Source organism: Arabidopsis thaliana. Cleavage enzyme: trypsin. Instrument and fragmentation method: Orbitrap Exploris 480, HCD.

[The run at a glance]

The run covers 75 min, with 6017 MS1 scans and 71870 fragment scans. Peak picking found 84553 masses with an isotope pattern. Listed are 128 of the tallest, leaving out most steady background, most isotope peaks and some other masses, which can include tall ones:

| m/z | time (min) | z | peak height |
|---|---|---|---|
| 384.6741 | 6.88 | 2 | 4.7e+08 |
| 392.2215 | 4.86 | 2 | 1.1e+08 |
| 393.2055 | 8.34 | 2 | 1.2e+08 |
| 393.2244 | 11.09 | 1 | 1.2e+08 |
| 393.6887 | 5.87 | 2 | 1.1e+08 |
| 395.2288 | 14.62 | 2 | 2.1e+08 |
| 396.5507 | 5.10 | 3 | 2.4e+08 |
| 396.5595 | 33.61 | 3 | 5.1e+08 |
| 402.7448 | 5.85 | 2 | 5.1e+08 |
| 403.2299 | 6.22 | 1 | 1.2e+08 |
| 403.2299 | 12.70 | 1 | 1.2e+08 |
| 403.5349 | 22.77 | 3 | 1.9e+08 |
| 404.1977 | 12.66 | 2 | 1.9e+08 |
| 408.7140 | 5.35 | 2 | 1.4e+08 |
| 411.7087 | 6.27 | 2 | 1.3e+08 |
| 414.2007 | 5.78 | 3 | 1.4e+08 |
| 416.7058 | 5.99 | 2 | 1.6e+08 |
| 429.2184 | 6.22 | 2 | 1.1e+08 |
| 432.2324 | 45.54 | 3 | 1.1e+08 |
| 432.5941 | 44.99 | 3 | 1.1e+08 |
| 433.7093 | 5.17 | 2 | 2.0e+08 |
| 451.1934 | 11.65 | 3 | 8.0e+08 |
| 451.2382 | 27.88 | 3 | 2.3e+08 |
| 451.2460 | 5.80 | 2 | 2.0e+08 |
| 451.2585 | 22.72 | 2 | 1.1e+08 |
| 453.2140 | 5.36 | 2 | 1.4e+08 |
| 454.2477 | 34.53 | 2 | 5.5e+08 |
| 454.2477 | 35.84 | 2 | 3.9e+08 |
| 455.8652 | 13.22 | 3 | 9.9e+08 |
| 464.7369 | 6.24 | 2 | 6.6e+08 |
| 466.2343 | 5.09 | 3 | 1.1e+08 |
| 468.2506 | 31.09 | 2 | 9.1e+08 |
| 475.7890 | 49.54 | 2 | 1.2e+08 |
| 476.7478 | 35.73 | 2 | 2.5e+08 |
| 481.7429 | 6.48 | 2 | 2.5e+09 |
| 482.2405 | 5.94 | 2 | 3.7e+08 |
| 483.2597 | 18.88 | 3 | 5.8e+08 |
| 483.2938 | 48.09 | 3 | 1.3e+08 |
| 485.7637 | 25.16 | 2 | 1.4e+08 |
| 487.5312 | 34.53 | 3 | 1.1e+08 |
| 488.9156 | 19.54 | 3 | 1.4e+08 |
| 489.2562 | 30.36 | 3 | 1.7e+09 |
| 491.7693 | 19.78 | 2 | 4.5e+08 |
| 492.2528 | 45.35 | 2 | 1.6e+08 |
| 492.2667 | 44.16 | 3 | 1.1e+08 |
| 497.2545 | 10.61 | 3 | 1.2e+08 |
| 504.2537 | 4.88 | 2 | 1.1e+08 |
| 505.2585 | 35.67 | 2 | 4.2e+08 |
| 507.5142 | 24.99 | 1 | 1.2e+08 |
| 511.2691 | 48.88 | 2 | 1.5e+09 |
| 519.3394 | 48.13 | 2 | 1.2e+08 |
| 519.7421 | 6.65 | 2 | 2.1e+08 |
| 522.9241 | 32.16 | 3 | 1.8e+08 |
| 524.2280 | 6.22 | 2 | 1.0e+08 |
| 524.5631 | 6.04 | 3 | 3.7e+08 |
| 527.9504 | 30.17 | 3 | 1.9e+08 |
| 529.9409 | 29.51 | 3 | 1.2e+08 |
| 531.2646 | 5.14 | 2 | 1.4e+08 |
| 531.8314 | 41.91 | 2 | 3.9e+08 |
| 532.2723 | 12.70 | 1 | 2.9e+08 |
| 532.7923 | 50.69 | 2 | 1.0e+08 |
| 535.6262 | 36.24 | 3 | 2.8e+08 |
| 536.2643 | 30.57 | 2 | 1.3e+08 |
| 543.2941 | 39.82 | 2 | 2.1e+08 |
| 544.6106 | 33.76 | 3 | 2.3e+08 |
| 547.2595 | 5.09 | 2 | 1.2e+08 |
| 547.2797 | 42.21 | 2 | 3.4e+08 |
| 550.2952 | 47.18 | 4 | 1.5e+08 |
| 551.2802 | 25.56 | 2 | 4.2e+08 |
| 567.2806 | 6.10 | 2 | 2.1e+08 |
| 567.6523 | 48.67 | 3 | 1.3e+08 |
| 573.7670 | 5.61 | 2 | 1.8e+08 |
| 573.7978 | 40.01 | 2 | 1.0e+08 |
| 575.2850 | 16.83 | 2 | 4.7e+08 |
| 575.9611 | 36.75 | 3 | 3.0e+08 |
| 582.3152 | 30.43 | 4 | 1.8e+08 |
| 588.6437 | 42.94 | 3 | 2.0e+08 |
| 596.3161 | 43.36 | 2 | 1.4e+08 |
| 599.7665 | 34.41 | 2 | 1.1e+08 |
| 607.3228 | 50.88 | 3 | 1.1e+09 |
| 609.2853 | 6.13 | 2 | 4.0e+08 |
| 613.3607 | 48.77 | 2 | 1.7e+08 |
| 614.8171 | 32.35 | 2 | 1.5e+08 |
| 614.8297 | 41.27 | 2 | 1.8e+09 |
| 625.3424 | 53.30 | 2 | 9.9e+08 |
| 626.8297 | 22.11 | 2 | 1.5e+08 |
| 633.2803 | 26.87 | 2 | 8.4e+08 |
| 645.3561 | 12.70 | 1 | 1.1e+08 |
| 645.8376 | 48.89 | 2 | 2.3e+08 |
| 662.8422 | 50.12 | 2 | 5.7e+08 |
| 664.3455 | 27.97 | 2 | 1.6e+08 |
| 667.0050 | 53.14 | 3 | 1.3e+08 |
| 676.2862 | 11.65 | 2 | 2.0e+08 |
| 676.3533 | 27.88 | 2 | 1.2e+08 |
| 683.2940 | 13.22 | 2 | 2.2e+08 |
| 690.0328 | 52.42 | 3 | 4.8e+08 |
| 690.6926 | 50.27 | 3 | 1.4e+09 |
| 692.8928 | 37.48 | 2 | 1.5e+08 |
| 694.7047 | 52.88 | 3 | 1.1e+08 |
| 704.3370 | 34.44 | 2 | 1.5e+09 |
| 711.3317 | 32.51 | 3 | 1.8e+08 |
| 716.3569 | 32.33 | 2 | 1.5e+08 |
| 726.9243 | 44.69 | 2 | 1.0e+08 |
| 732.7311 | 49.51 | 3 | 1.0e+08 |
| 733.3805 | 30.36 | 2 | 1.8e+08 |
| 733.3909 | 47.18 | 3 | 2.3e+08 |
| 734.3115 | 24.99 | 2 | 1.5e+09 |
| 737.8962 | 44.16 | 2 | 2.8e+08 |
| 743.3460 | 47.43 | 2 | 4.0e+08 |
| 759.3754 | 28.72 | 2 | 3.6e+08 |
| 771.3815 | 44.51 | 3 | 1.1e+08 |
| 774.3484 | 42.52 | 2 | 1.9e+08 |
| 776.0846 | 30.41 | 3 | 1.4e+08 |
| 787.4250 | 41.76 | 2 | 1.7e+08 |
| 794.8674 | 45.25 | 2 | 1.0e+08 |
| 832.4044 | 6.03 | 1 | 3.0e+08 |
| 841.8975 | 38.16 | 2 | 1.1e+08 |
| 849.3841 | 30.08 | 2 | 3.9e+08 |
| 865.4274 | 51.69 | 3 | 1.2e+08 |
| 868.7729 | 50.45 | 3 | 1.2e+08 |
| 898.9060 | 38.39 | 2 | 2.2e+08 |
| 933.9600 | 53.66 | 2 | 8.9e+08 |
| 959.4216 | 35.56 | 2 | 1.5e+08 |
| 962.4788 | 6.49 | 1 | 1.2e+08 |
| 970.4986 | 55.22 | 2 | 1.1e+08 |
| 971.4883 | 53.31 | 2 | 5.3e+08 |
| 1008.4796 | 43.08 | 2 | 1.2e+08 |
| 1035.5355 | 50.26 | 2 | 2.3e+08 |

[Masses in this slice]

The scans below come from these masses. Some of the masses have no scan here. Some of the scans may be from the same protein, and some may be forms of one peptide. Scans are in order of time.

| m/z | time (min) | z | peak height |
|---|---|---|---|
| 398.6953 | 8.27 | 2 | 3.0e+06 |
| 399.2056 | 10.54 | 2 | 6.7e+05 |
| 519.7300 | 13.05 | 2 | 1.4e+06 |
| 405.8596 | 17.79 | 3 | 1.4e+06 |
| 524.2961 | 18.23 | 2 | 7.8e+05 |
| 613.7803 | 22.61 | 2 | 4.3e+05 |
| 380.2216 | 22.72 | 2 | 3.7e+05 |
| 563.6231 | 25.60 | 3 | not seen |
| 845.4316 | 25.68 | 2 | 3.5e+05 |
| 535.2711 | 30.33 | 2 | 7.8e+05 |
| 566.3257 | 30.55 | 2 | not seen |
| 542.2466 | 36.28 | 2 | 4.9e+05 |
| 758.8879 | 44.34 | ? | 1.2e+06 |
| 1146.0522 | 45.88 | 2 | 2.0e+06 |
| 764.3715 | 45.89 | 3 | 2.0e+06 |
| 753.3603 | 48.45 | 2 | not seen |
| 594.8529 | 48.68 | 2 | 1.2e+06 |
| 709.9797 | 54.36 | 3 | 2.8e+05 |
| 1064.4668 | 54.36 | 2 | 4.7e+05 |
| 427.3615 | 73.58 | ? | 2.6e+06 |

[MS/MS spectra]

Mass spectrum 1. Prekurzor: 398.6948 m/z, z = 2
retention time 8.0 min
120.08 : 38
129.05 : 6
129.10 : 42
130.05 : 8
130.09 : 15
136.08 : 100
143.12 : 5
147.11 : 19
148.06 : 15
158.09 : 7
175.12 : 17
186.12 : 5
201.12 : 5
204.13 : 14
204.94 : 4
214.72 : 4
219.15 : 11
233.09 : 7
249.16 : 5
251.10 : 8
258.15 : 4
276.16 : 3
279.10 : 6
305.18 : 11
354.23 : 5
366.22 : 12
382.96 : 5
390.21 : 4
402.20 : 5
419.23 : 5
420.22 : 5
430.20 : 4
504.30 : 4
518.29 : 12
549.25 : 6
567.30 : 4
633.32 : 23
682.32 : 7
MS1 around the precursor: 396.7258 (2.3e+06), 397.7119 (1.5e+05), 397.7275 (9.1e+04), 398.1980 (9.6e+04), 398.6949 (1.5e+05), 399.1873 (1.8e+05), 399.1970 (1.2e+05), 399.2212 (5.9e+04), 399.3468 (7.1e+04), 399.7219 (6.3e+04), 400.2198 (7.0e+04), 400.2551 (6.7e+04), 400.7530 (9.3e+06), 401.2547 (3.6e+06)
Labelled peaks:
147.11,y1 +K
204.13,y2 +G
305.18,y3 +T
419.23,y4 +N
518.29,y5 +V
633.32,y6 +D
279.10,b2 +YD
129.10,y1-H2O
130.09,y1-NH3
186.12,y2-H2O
402.20,y4-NH3
251.10,a2
136.08,Y immonium
Ranked matches:
* YDVNTGK | 99%
Protein: Rubredoxin family protein (AN1_LOCUS22495, A0A5S9Y595)

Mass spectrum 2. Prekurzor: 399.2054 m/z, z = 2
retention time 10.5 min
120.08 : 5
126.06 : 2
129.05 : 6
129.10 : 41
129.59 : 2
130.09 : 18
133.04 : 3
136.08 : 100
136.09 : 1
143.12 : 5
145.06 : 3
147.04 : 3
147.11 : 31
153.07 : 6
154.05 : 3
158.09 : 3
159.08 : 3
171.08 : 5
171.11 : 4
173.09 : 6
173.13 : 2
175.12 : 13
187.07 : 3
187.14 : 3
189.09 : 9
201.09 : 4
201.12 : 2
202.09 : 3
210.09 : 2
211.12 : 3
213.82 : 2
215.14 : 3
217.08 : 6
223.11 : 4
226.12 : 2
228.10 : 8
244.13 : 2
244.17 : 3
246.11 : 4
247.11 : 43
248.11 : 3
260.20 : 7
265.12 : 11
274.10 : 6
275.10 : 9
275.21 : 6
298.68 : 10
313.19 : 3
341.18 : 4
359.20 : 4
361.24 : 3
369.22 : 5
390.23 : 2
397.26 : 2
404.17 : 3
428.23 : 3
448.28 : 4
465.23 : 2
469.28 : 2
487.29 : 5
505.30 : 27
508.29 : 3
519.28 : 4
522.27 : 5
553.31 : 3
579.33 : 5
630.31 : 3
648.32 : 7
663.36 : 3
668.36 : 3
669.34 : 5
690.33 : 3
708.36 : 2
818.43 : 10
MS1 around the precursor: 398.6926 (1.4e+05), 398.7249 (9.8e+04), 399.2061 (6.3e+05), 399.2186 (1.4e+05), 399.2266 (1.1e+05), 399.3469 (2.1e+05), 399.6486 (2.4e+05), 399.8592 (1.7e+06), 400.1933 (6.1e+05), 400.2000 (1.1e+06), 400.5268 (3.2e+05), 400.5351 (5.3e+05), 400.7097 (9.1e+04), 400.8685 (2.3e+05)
Labelled peaks:
147.11,y1 +K
260.20,y2 +I
361.24,y3 +T
448.28,y4 +S
505.30,y5 +G
668.36,y6 +Y
129.10,y1-H2O
130.09,y1-NH3
487.29,y5-H2O
275.10,b2-H2O
265.12,a2
228.10,internal GST-H2O
246.11,internal GST
136.08,Y immonium
Ranked matches:
* EYGSTIK | 99%
Protein: hypothetical protein (At1g52510, A0A178W824)

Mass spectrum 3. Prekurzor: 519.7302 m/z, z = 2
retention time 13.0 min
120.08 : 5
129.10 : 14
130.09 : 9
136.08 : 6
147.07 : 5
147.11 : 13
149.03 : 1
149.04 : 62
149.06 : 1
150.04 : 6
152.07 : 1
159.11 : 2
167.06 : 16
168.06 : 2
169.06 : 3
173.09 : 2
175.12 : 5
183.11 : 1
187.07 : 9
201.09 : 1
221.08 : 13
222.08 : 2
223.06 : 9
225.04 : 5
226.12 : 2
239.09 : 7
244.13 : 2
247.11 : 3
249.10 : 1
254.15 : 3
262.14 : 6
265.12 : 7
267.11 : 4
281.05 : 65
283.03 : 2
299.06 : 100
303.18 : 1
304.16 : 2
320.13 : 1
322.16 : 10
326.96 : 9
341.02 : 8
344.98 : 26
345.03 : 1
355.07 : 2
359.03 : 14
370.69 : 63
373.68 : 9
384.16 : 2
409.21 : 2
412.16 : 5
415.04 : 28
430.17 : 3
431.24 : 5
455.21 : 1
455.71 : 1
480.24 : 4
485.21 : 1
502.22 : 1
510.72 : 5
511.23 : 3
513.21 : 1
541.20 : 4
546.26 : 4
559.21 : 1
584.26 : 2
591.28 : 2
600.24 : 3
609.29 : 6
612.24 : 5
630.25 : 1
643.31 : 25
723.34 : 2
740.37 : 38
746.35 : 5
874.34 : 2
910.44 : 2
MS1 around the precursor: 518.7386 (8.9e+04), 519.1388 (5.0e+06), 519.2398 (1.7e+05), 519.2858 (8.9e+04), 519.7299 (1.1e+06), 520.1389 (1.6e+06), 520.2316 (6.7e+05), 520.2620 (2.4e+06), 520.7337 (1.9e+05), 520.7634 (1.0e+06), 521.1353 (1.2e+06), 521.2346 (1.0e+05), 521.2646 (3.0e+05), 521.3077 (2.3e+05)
Labelled peaks:
147.11,y1 +K
262.14,y2 +D
409.21,y3 +F
480.24,y4 +A
609.29,y5 +E
746.35,y6 +H
373.68,y6^2+
455.21,y7^2+ +Y
430.17,b3 +EYH
559.21,b4 +E
630.25,b5 +A
129.10,y1-H2O
130.09,y1-NH3
244.13,y2-H2O
591.28,y5-H2O
412.16,b3-H2O
541.20,b4-H2O
612.24,b5-H2O
874.34,b7-H2O
265.12,a2
510.72,p-H2O^2+
120.08,F immonium
136.08,Y immonium
455.71,y7^2+ isotope
Ranked matches:
* EYHEAFDK | 90%
Protein: hypothetical protein (At1g52510, A0A178W824)
Further peaks fit a co-eluting peptide: EGIPPDQQR (2+, m/z 520.26): y1 175.12, b2 187.07, y2 303.18, y3 431.24, y4 546.26, y5 643.31, y6 740.37

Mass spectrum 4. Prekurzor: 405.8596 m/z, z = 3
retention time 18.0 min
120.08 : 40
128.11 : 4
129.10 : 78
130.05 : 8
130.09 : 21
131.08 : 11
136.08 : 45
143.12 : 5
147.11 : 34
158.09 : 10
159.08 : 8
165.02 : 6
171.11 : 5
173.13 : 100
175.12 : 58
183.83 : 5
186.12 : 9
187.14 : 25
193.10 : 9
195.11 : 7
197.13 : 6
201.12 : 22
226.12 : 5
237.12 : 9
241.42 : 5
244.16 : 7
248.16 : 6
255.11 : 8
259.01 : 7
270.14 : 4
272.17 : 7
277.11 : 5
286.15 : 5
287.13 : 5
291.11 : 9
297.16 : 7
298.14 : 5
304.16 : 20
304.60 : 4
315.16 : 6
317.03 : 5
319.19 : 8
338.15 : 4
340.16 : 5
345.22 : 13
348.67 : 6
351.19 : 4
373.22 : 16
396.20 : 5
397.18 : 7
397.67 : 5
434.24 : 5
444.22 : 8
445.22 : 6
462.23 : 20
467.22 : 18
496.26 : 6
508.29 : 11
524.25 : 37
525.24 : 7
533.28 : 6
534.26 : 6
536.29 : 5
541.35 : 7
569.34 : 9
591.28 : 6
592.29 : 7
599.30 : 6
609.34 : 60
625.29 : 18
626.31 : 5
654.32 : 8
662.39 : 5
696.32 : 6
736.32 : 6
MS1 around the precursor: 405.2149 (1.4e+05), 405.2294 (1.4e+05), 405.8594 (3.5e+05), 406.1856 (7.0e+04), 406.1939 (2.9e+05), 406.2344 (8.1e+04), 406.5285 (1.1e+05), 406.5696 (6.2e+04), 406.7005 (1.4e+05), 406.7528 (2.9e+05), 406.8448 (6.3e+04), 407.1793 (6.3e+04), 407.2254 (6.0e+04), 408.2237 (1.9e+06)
Labelled peaks:
175.12,y1 +R
304.16,y2 +E
467.22,y3 +Y
524.25,y4 +G
625.29,y5 +T
186.12,b2 +KG
315.16,b3 +E
462.23,b4 +F
591.28,b5 +E
158.09,y1-NH3
286.15,y2-H2O
287.13,y2-NH3
736.32,y6-H2O
297.16,b3-H2O
298.14,b3-NH3
444.22,b4-H2O
338.15,b6-NH3^2+
434.24,a4
120.08,F immonium
136.08,Y immonium
Ranked matches:
* KGEFETGYER | 99%
Protein: Eukaryotic peptide chain release factor GTP-binding subunit (AN1_LOCUS1942, A0A654EFW0)

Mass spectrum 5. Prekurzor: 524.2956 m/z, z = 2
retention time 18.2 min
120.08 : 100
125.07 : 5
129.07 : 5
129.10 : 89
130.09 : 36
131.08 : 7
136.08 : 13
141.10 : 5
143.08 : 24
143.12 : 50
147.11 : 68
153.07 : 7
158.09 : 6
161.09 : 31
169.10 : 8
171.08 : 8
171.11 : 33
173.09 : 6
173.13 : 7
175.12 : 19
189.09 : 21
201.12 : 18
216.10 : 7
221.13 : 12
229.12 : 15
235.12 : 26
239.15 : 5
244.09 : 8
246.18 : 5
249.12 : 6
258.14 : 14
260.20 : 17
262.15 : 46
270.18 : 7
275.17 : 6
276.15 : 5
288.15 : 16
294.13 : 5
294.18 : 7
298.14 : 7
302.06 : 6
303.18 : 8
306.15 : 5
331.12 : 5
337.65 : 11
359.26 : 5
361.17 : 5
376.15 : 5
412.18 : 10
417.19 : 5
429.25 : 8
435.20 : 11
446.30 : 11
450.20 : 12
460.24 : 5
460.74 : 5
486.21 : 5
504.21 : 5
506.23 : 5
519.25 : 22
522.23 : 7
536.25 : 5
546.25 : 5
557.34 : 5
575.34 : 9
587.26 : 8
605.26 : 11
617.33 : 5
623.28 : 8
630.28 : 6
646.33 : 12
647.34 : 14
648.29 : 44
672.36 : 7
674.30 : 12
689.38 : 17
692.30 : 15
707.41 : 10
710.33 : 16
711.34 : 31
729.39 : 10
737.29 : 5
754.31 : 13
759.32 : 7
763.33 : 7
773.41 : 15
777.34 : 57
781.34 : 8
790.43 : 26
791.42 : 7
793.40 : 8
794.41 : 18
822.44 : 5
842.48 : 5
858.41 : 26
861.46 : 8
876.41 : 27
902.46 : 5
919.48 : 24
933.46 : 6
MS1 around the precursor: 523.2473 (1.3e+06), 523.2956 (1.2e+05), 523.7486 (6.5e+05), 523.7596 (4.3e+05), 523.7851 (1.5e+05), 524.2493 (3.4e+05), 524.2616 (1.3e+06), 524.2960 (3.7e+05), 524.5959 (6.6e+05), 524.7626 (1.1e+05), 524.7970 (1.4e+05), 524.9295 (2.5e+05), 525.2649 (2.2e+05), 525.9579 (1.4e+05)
Labelled peaks:
147.11,y1 +K
275.17,y2 +Q
707.41,y6
822.44,y7 +D
919.48,y8 +P
460.24,y8^2+
617.33,b5
773.41,b7 +GV
129.10,y1-H2O
130.09,y1-NH3
258.14,y2-NH3
902.46,y8-NH3
136.08,Y immonium
460.74,y8^2+ isotope
Ranked matches:
* KPDYLGVQK | 90%
Protein: hypothetical protein (At3g60810, A0A384LPW6)
Further peaks fit a co-eluting peptide: HPAESTSATNESVLK (3+, m/z 524.26): b2 235.12, y2 260.20, b3 306.15, y3 359.26, b4 435.20, y4 446.30, b5 522.23, y5 575.34, y6 689.38, b8 781.34, y7 790.43

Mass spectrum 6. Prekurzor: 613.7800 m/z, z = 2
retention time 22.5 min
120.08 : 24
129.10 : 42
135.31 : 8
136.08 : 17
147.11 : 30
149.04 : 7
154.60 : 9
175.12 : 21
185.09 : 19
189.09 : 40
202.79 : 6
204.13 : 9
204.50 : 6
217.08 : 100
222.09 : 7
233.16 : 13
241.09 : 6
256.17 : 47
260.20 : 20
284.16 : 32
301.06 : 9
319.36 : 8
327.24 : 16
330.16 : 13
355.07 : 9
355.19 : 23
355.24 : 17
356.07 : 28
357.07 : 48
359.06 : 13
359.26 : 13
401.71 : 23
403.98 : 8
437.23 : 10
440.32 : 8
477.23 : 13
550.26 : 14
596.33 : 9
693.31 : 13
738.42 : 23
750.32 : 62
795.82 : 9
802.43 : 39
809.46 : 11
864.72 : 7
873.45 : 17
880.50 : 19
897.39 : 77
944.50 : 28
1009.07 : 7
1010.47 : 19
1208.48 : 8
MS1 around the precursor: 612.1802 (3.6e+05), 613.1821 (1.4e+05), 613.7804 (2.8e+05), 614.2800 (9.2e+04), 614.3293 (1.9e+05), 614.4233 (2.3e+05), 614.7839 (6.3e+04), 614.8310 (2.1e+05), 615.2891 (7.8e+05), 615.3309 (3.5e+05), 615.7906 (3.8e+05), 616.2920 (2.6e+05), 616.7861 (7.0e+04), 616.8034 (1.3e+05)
Labelled peaks:
147.11,y1 +K
693.31,y7
897.39,y9 +FG
1010.47,y10 +I
217.08,b2 +SE
330.16,b3 +I
477.23,b4 +F
750.32,b7 +GSE
129.10,y1-H2O
189.09,a2
120.08,F immonium
Ranked matches:
* SEIFGSESGGEK | 99%
Protein: GMP synthase [glutamine-hydrolyzing] (At1g63660, Q9CAD1)

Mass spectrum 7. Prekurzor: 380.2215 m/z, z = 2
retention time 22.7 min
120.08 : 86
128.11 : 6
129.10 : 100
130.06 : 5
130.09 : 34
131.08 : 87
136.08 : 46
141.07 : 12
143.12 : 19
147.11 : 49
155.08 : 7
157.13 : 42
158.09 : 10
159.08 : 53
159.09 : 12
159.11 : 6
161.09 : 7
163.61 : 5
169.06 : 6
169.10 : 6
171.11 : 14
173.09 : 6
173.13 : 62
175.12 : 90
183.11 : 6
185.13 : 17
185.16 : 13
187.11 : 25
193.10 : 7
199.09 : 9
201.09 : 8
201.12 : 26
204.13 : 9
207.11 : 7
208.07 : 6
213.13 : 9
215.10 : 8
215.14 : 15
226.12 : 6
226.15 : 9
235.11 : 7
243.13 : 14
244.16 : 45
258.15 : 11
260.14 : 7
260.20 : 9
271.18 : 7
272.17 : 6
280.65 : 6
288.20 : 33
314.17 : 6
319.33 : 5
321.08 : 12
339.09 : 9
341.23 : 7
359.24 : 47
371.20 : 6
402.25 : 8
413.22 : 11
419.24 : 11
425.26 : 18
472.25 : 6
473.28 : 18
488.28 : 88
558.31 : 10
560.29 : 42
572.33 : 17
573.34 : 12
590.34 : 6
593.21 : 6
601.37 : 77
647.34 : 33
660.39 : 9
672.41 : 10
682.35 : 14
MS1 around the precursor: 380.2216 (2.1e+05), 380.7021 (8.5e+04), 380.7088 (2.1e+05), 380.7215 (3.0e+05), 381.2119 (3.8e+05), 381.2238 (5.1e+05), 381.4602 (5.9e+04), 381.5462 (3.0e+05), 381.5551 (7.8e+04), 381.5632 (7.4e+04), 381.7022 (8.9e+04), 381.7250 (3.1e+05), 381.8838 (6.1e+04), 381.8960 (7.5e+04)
Labelled peaks:
175.12,y1 +R
288.20,y2 +I
359.24,y3 +A
488.28,y4 +E
601.37,y5 +L
672.41,y6 +A
159.08,b2 +SA
158.09,y1-NH3
271.18,y2-NH3
341.23,y3-H2O
141.07,b2-H2O
131.08,a2
244.16,a3
314.17,internal ALE
Ranked matches:
* SALEAIR | 95%
Protein: Probable NADH dehydrogenase [ubiquinone] 1 alpha subcomplex subunit 12 (At3g03100, Q9M9M9) (or a close relative)

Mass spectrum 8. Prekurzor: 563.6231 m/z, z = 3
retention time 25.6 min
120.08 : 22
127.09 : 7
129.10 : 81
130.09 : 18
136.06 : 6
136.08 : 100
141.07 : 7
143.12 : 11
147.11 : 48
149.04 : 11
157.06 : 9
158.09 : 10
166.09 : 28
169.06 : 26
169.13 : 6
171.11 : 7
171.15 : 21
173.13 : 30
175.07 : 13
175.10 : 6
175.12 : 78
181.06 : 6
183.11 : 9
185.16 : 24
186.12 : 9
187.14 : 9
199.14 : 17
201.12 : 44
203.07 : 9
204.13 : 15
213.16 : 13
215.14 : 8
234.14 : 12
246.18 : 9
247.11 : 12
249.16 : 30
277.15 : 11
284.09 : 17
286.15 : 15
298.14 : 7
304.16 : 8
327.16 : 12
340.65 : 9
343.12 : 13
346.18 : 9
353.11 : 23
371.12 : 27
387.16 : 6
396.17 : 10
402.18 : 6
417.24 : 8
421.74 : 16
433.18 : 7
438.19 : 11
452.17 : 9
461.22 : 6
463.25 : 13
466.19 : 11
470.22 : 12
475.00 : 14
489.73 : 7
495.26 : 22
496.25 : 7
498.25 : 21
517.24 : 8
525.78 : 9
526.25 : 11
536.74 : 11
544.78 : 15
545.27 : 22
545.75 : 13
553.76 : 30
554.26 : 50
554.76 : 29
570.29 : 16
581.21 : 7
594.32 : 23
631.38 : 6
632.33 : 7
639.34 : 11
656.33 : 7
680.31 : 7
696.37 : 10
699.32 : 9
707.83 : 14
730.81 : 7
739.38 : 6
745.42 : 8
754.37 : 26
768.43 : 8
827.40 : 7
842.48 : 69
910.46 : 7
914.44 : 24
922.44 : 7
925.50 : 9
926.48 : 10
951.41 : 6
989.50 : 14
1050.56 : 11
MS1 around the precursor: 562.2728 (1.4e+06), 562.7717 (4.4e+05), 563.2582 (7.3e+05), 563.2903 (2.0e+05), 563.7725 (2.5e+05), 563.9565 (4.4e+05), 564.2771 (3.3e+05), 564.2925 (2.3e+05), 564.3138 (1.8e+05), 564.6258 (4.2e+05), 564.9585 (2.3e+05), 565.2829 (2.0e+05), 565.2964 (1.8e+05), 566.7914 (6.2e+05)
Labelled peaks:
147.11,y1 +K
246.18,y2 +V
631.38,y5 +KEQ
745.42,y6 +N
842.48,y7 +P
421.74,y7^2+
989.50,y8 +M(ox)
495.26,y8^2+
544.78,y9^2+ +V
594.32,y10^2+ +V
129.10,y1-H2O
130.09,y1-NH3
169.06,b2-H2O
284.09,b3-H2O
371.12,b4-H2O
Ranked matches:
* EGDSLVVM(ox)PNKEQVK | 99%
Protein: Eukaryotic peptide chain release factor GTP-binding subunit (AN1_LOCUS1942, A0A654EFW0)

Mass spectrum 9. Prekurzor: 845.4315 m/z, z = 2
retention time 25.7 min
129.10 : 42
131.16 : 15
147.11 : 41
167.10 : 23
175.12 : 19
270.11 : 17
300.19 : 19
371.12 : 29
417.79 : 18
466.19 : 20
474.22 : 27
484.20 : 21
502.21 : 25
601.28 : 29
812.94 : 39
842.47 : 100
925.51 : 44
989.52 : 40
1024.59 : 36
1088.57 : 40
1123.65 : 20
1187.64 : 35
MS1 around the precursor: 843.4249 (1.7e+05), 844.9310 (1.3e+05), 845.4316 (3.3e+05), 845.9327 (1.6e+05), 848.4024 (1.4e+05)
Labelled peaks:
147.11,y1 +K
842.47,y7
989.52,y8 +M(ox)
1088.57,y9 +V
1187.64,y10 +V
502.21,b5
601.28,b6 +V
129.10,y1-H2O
371.12,b4-H2O
484.20,b5-H2O
474.22,a5
300.19,internal SLV
Ranked matches:
* EGDSLVVM(ox)PNKEQVK as its M+1 isotope | 90%
Protein: Eukaryotic peptide chain release factor GTP-binding subunit (AN1_LOCUS1942, A0A654EFW0)

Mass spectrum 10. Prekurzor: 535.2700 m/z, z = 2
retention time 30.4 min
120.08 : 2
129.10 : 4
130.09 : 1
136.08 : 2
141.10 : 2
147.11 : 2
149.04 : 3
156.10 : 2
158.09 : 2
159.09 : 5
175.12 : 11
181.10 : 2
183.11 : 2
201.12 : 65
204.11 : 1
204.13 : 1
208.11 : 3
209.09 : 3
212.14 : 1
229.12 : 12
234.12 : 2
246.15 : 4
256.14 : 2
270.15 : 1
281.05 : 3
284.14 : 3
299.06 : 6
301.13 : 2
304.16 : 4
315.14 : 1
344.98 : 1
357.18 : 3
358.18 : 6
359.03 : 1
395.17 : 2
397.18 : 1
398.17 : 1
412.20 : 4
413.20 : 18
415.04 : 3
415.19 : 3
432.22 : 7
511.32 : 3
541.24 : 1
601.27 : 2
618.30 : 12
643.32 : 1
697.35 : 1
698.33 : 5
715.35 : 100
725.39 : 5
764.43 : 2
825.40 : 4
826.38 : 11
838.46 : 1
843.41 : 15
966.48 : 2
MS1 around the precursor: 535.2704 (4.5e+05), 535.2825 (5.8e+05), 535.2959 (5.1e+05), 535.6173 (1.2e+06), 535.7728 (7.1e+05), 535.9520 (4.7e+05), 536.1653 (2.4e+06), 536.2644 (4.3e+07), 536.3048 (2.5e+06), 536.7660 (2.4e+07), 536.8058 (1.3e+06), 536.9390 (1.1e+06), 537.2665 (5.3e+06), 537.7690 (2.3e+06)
Labelled peaks:
147.11,y1 +K
764.43,y8
129.10,y1-H2O
130.09,y1-NH3
120.08,F immonium
Ranked matches:
* ASM(ox)GSFAAALK | 60%
Protein: Probable methyltransferase PMT1 (At3g23300, Q8H118) (or a close relative), if the peptide is right

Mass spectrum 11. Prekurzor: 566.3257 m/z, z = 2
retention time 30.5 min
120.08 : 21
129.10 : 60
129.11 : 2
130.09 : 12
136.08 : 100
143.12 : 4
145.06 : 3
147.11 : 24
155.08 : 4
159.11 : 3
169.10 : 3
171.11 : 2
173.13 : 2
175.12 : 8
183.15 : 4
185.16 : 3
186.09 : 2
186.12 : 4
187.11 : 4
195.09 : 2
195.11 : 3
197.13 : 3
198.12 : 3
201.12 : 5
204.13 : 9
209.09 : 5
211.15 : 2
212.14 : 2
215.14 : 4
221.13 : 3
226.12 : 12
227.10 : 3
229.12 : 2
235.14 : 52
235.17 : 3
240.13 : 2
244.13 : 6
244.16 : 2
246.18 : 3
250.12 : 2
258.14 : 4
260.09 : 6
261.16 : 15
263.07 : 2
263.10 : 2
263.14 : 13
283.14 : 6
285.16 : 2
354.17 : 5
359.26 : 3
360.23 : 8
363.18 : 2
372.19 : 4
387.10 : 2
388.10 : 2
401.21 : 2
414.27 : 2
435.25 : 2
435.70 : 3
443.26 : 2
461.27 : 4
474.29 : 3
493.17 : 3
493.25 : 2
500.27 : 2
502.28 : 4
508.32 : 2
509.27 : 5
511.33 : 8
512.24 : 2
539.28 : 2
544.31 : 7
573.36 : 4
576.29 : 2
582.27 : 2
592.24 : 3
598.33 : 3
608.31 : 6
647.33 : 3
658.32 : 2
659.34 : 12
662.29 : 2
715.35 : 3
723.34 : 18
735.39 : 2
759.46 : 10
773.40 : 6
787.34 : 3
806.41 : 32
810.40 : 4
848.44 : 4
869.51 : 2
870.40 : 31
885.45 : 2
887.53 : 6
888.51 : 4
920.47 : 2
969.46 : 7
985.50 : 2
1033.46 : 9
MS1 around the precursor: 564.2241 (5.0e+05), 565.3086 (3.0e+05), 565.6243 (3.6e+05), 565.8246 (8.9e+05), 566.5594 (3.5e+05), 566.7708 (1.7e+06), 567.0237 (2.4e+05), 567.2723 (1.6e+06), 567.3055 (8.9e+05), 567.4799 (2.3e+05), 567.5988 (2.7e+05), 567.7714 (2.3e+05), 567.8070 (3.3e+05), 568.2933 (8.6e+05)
Labelled peaks:
147.11,y1 +K
246.18,y2 +V
359.26,y3 +L
474.29,y4 +D
573.36,y5 +V
759.46,y7 +SV
887.53,y8 +Q
508.32,y9^2+ +K
244.13,b2 +DK
372.19,b3 +Q
885.45,b8
129.10,y1-H2O
130.09,y1-NH3
869.51,y8-H2O
435.25,y8-H2O^2+
226.12,b2-H2O
227.10,b2-NH3
Ranked matches:
* DKQSVVDLVK as its M+1 isotope | 90%
Protein: Probable methyltransferase PMT1 (At3g23300, Q8H118)

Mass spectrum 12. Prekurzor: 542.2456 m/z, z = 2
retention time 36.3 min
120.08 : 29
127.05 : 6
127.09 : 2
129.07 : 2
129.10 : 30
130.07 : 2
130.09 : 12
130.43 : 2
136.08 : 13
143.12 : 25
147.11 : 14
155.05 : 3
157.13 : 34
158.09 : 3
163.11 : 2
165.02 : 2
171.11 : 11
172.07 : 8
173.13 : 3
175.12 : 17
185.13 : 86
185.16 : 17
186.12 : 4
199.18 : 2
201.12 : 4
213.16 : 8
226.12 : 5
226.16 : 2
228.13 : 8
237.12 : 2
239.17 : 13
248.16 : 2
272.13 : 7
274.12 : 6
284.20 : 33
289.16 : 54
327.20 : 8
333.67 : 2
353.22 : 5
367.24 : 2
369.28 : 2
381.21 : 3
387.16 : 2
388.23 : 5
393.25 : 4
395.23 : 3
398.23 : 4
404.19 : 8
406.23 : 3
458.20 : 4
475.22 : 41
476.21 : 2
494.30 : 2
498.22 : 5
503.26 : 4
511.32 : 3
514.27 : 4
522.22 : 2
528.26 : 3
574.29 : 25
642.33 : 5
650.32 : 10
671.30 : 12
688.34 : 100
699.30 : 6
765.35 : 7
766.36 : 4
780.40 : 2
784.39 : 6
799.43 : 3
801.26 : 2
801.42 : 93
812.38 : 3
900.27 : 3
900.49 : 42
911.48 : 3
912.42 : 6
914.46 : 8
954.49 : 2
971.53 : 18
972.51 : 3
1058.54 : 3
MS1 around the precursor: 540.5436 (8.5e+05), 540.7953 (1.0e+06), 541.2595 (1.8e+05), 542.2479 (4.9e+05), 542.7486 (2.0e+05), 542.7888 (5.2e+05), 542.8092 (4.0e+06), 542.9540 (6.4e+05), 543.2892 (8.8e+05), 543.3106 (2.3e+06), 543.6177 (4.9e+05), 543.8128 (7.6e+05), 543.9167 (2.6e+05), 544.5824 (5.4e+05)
Labelled peaks:
175.12,y1 +R
289.16,y2 +N
388.23,y3 +V
503.26,y4 +D
650.32,y5 +F
765.35,y6 +D
912.42,y7 +F
172.07,b2 +GN
158.09,y1-NH3
272.13,y2-NH3
155.05,b2-NH3
120.08,F immonium
Ranked matches:
* GNFDFDVNR | 99%
Protein: hypothetical protein (At3g60810, A0A384LPW6)
Further peaks fit a co-eluting peptide: LAVLNVADNR (2+, m/z 542.81): b2 185.13, b3 284.20, y3 404.19, y4 475.22, b5 511.32, y5 574.29, y6 688.34, y7 801.42, y8 900.49, y9 971.53

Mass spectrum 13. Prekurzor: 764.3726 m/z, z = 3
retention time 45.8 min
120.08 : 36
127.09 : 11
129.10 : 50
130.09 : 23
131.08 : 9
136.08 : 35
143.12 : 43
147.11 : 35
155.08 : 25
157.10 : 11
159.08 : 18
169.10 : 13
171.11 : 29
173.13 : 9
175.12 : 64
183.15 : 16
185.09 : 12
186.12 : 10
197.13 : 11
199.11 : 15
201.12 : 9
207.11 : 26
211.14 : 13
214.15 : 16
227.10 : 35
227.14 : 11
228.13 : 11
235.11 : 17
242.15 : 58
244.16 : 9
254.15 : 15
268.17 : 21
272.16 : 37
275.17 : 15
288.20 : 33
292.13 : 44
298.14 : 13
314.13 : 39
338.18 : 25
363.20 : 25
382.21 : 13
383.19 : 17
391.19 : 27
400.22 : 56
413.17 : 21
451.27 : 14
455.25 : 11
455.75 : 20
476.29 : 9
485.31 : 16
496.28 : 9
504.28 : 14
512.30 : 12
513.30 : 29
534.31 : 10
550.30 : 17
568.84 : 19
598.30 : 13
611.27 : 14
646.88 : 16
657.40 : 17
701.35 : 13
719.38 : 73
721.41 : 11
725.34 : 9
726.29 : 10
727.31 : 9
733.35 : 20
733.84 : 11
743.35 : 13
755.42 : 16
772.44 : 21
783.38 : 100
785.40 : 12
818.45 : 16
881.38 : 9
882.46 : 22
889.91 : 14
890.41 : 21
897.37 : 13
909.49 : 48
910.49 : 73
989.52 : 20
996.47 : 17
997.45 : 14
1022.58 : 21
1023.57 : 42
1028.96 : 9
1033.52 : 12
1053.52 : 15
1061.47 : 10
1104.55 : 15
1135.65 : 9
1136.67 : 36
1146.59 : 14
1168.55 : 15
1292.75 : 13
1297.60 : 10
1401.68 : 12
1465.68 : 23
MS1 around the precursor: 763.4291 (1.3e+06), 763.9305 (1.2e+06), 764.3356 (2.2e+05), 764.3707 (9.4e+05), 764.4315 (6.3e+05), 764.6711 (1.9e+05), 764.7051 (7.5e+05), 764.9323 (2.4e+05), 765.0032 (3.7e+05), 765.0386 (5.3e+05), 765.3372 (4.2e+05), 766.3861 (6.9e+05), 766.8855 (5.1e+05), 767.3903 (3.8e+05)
Labelled peaks:
175.12,y1 +R
338.18,y2 +Y
451.27,y3 +L
598.30,y4 +M(ox)
783.38,y6 +GQ
882.46,y7 +V
1053.52,y9 +GN
1168.55,y10 +D
1297.60,y11 +E
1465.68,y13 +PA
733.35,y13^2+
889.91,y16^2+ +PES
159.08,b2 +SA
272.16,b3 +I
400.22,b4 +Q
513.30,b5 +L
719.38,y6-CH4SO
818.45,y7-CH4SO
989.52,y9-CH4SO
1104.55,y10-CH4SO
1401.68,y13-CH4SO
881.38,y16-NH3^2+
254.15,b3-H2O
382.21,b4-H2O
383.19,b4-NH3
496.28,b5-NH3
131.08,a2
244.16,a3
485.31,a5
298.14,internal PAE
314.13,internal PES
413.17,internal PAED
611.27,internal PESPAE
136.08,Y immonium
890.41,y16^2+ isotope
Ranked matches:
* SAIQLPESPAEDGNVGQM(ox)LYR | 99%
Protein: hypothetical protein (At1g52510, A0A178W824)

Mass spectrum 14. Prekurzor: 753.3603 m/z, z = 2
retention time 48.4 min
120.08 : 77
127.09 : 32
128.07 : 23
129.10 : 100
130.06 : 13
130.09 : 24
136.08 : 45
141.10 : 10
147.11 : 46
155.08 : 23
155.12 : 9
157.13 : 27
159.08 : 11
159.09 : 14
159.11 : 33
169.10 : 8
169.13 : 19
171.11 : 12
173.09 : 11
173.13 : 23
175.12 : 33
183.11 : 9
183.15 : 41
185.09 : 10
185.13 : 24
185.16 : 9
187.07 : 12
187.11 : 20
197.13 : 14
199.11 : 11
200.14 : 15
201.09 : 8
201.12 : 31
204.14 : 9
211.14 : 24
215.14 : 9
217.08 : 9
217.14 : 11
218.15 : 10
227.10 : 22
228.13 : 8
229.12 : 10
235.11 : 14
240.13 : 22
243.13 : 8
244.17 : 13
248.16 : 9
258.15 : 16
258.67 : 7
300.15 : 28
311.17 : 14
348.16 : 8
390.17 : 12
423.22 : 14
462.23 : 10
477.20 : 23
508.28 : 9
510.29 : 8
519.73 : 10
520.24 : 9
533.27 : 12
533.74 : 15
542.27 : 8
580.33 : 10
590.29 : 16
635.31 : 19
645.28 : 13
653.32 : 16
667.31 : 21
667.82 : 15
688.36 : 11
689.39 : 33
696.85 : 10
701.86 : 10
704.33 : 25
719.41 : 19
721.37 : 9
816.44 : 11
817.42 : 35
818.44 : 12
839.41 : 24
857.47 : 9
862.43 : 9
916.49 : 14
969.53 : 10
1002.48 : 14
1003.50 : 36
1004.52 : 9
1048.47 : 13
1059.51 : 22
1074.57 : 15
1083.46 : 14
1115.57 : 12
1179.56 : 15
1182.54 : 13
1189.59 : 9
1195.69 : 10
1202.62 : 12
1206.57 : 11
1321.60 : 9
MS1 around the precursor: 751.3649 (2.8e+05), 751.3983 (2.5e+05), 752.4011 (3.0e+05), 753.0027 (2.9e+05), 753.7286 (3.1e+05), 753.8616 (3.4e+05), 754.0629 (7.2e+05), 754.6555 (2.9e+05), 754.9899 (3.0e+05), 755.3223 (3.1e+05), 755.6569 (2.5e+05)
Labelled peaks:
147.11,y1 +K
423.22,y3 +FE
839.41,y7
1002.48,y8 +Y
1059.51,y9 +G
1206.57,y10 +F
1321.60,y11 +D
185.13,b2 +LA
300.15,b3 +D
667.31,b6 +FGY
129.10,y1-H2O
130.09,y1-NH3
258.15,y2-H2O
157.13,a2
120.08,F immonium
136.08,Y immonium
Ranked matches:
* LADFGYSTDIFEK | 99%
Protein: Probable methyltransferase PMT1 (At3g23300, Q8H118)

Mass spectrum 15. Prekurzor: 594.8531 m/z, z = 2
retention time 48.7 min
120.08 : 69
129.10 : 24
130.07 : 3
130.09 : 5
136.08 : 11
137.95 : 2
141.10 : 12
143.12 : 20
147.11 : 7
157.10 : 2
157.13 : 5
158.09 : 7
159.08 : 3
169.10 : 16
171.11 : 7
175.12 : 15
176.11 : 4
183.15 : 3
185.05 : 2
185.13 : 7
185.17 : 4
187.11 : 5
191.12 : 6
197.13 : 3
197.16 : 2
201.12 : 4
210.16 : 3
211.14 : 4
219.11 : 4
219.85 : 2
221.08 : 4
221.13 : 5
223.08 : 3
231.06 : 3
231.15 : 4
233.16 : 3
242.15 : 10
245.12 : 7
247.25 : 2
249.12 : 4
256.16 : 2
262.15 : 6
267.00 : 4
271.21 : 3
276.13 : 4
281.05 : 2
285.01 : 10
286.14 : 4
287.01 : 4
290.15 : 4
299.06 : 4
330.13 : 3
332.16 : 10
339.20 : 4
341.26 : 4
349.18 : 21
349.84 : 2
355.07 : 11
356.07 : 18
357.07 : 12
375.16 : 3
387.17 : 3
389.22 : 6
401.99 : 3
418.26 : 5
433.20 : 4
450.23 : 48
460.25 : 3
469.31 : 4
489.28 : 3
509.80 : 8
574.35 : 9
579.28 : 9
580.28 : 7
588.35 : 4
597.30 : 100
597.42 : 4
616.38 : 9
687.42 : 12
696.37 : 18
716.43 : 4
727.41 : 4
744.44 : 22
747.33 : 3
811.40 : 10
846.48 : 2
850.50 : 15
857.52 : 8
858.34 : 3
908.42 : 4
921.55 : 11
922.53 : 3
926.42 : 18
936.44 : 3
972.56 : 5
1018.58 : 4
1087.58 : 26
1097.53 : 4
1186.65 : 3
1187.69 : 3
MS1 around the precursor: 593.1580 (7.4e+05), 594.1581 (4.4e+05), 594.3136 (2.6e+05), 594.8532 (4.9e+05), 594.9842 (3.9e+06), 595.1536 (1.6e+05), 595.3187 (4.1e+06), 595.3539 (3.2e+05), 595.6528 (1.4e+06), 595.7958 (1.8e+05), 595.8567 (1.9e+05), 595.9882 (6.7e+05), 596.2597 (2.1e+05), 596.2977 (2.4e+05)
Labelled peaks:
147.11,y1 +K
418.26,y4 +LGT
574.35,y6 +GV
850.50,y8 +YL
921.55,y9 +A
1018.58,y10 +P
509.80,y10^2+
171.11,b2 +GI
339.20,b4 +PA
129.10,y1-H2O
130.09,y1-NH3
143.12,a2
136.08,Y immonium
Ranked matches:
* GIPAYLGVLGTK | 90%
Protein: Probable methyltransferase PMT1 (At3g23300, Q8H118) (or a close relative)

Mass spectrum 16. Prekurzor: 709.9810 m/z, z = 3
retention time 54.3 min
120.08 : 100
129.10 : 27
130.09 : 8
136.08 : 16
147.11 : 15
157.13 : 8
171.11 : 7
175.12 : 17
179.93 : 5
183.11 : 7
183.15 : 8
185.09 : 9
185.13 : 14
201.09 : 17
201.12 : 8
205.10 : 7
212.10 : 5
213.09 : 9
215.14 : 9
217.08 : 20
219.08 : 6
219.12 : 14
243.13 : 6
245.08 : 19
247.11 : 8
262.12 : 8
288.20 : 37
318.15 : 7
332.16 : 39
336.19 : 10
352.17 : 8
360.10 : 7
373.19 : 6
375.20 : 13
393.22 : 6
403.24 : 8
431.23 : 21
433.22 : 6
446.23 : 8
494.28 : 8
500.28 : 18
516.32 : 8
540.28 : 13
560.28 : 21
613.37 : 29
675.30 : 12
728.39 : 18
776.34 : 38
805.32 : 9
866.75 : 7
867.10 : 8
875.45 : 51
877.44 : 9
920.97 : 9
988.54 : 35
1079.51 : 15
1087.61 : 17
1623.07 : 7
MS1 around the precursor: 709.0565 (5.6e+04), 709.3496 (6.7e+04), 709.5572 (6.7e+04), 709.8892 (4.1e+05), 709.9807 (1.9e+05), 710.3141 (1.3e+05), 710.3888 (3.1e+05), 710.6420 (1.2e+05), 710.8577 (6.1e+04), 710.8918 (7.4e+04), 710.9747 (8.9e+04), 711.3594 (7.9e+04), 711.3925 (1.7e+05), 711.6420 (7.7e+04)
Labelled peaks:
175.12,y1 +R
560.28,y5
675.30,y6 +D
776.34,y7 +T
1079.51,y10 +GFV
245.08,b2 +DE
360.10,b3 +D
217.08,a2
352.17,internal FGF
120.08,F immonium
Ranked matches:
* DEDPSFNPFGFVTDNPSSR | 90%
Protein: hypothetical protein (At1g52510, A0A178W824)
Further peaks fit a co-eluting peptide: LAM(ox)VLFDIPDIR (2+, m/z 709.89): b2 185.13, y2 288.20, b3 332.16, b4 431.23, y4 500.28, y5 613.37, y6 728.39, y8 988.54, y9 1087.61

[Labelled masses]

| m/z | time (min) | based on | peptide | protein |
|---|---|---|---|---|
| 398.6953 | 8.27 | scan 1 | YDVNTGK | Rubredoxin family protein (A0A5S9Y595) |
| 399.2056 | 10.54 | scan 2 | EYGSTIK | hypothetical protein (A0A178W824) |
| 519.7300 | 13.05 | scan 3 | EYHEAFDK | hypothetical protein (A0A178W824) |
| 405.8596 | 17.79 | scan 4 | KGEFETGYER | Eukaryotic peptide chain release factor GTP-binding subunit (A0A654EFW0) |
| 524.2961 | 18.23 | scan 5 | KPDYLGVQK | hypothetical protein (A0A384LPW6) |
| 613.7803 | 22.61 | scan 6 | SEIFGSESGGEK | GMP synthase [glutamine-hydrolyzing] (Q9CAD1) |
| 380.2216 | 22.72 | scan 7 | SALEAIR | At3g03100 (or a close relative) |
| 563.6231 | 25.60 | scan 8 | EGDSLVVM(ox)PNKEQVK | Eukaryotic peptide chain release factor GTP-binding subunit (A0A654EFW0) |
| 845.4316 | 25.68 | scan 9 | EGDSLVVM(ox)PNKEQVK as its M+1 isotope | Eukaryotic peptide chain release factor GTP-binding subunit (A0A654EFW0) |
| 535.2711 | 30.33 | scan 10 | ASM(ox)GSFAAALK (uncertain) | At3g23300 (or a close relative), if the peptide is right |
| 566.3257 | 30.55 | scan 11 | DKQSVVDLVK as its M+1 isotope | At3g23300 |
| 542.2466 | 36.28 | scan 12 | GNFDFDVNR | hypothetical protein (A0A384LPW6) |
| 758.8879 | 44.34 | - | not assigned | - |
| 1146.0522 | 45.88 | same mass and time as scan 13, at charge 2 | SAIQLPESPAEDGNVGQM(ox)LYR | hypothetical protein (A0A178W824) |
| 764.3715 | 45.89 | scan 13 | SAIQLPESPAEDGNVGQM(ox)LYR | hypothetical protein (A0A178W824) |
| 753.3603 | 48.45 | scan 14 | LADFGYSTDIFEK | At3g23300 |
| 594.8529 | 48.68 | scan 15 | GIPAYLGVLGTK | At3g23300 (or a close relative) |
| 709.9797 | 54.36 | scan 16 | DEDPSFNPFGFVTDNPSSR | hypothetical protein (A0A178W824) |
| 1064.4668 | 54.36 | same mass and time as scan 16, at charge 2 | DEDPSFNPFGFVTDNPSSR | hypothetical protein (A0A178W824) |
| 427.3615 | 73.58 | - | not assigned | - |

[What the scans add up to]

- Scans 2, 3, 13 and 16: 4 peptides of hypothetical protein (At1g52510, A0A178W824). These scans cover residues 55-94, 101-107 and 181-188 of its 380 residues.
- Scans 4, 8 and 9: 2 peptides of Eukaryotic peptide chain release factor GTP-binding subunit (AN1_LOCUS1942, A0A654EFW0). These scans cover residues 234-243 and 377-391 of its 552 residues.
- Scans 5 and 12: 2 peptides of hypothetical protein (At3g60810, A0A384LPW6). These scans cover residues 68-76 and 185-193 of its 214 residues.
- Scans 11, 14 and 15: 3 peptides of Probable methyltransferase PMT1 (At3g23300, Q8H118). These scans cover residues 255-266, 418-430 and 557-566 of its 611 residues. 1 of the peptides could also come from a close relative. Scan 10 may belong here too.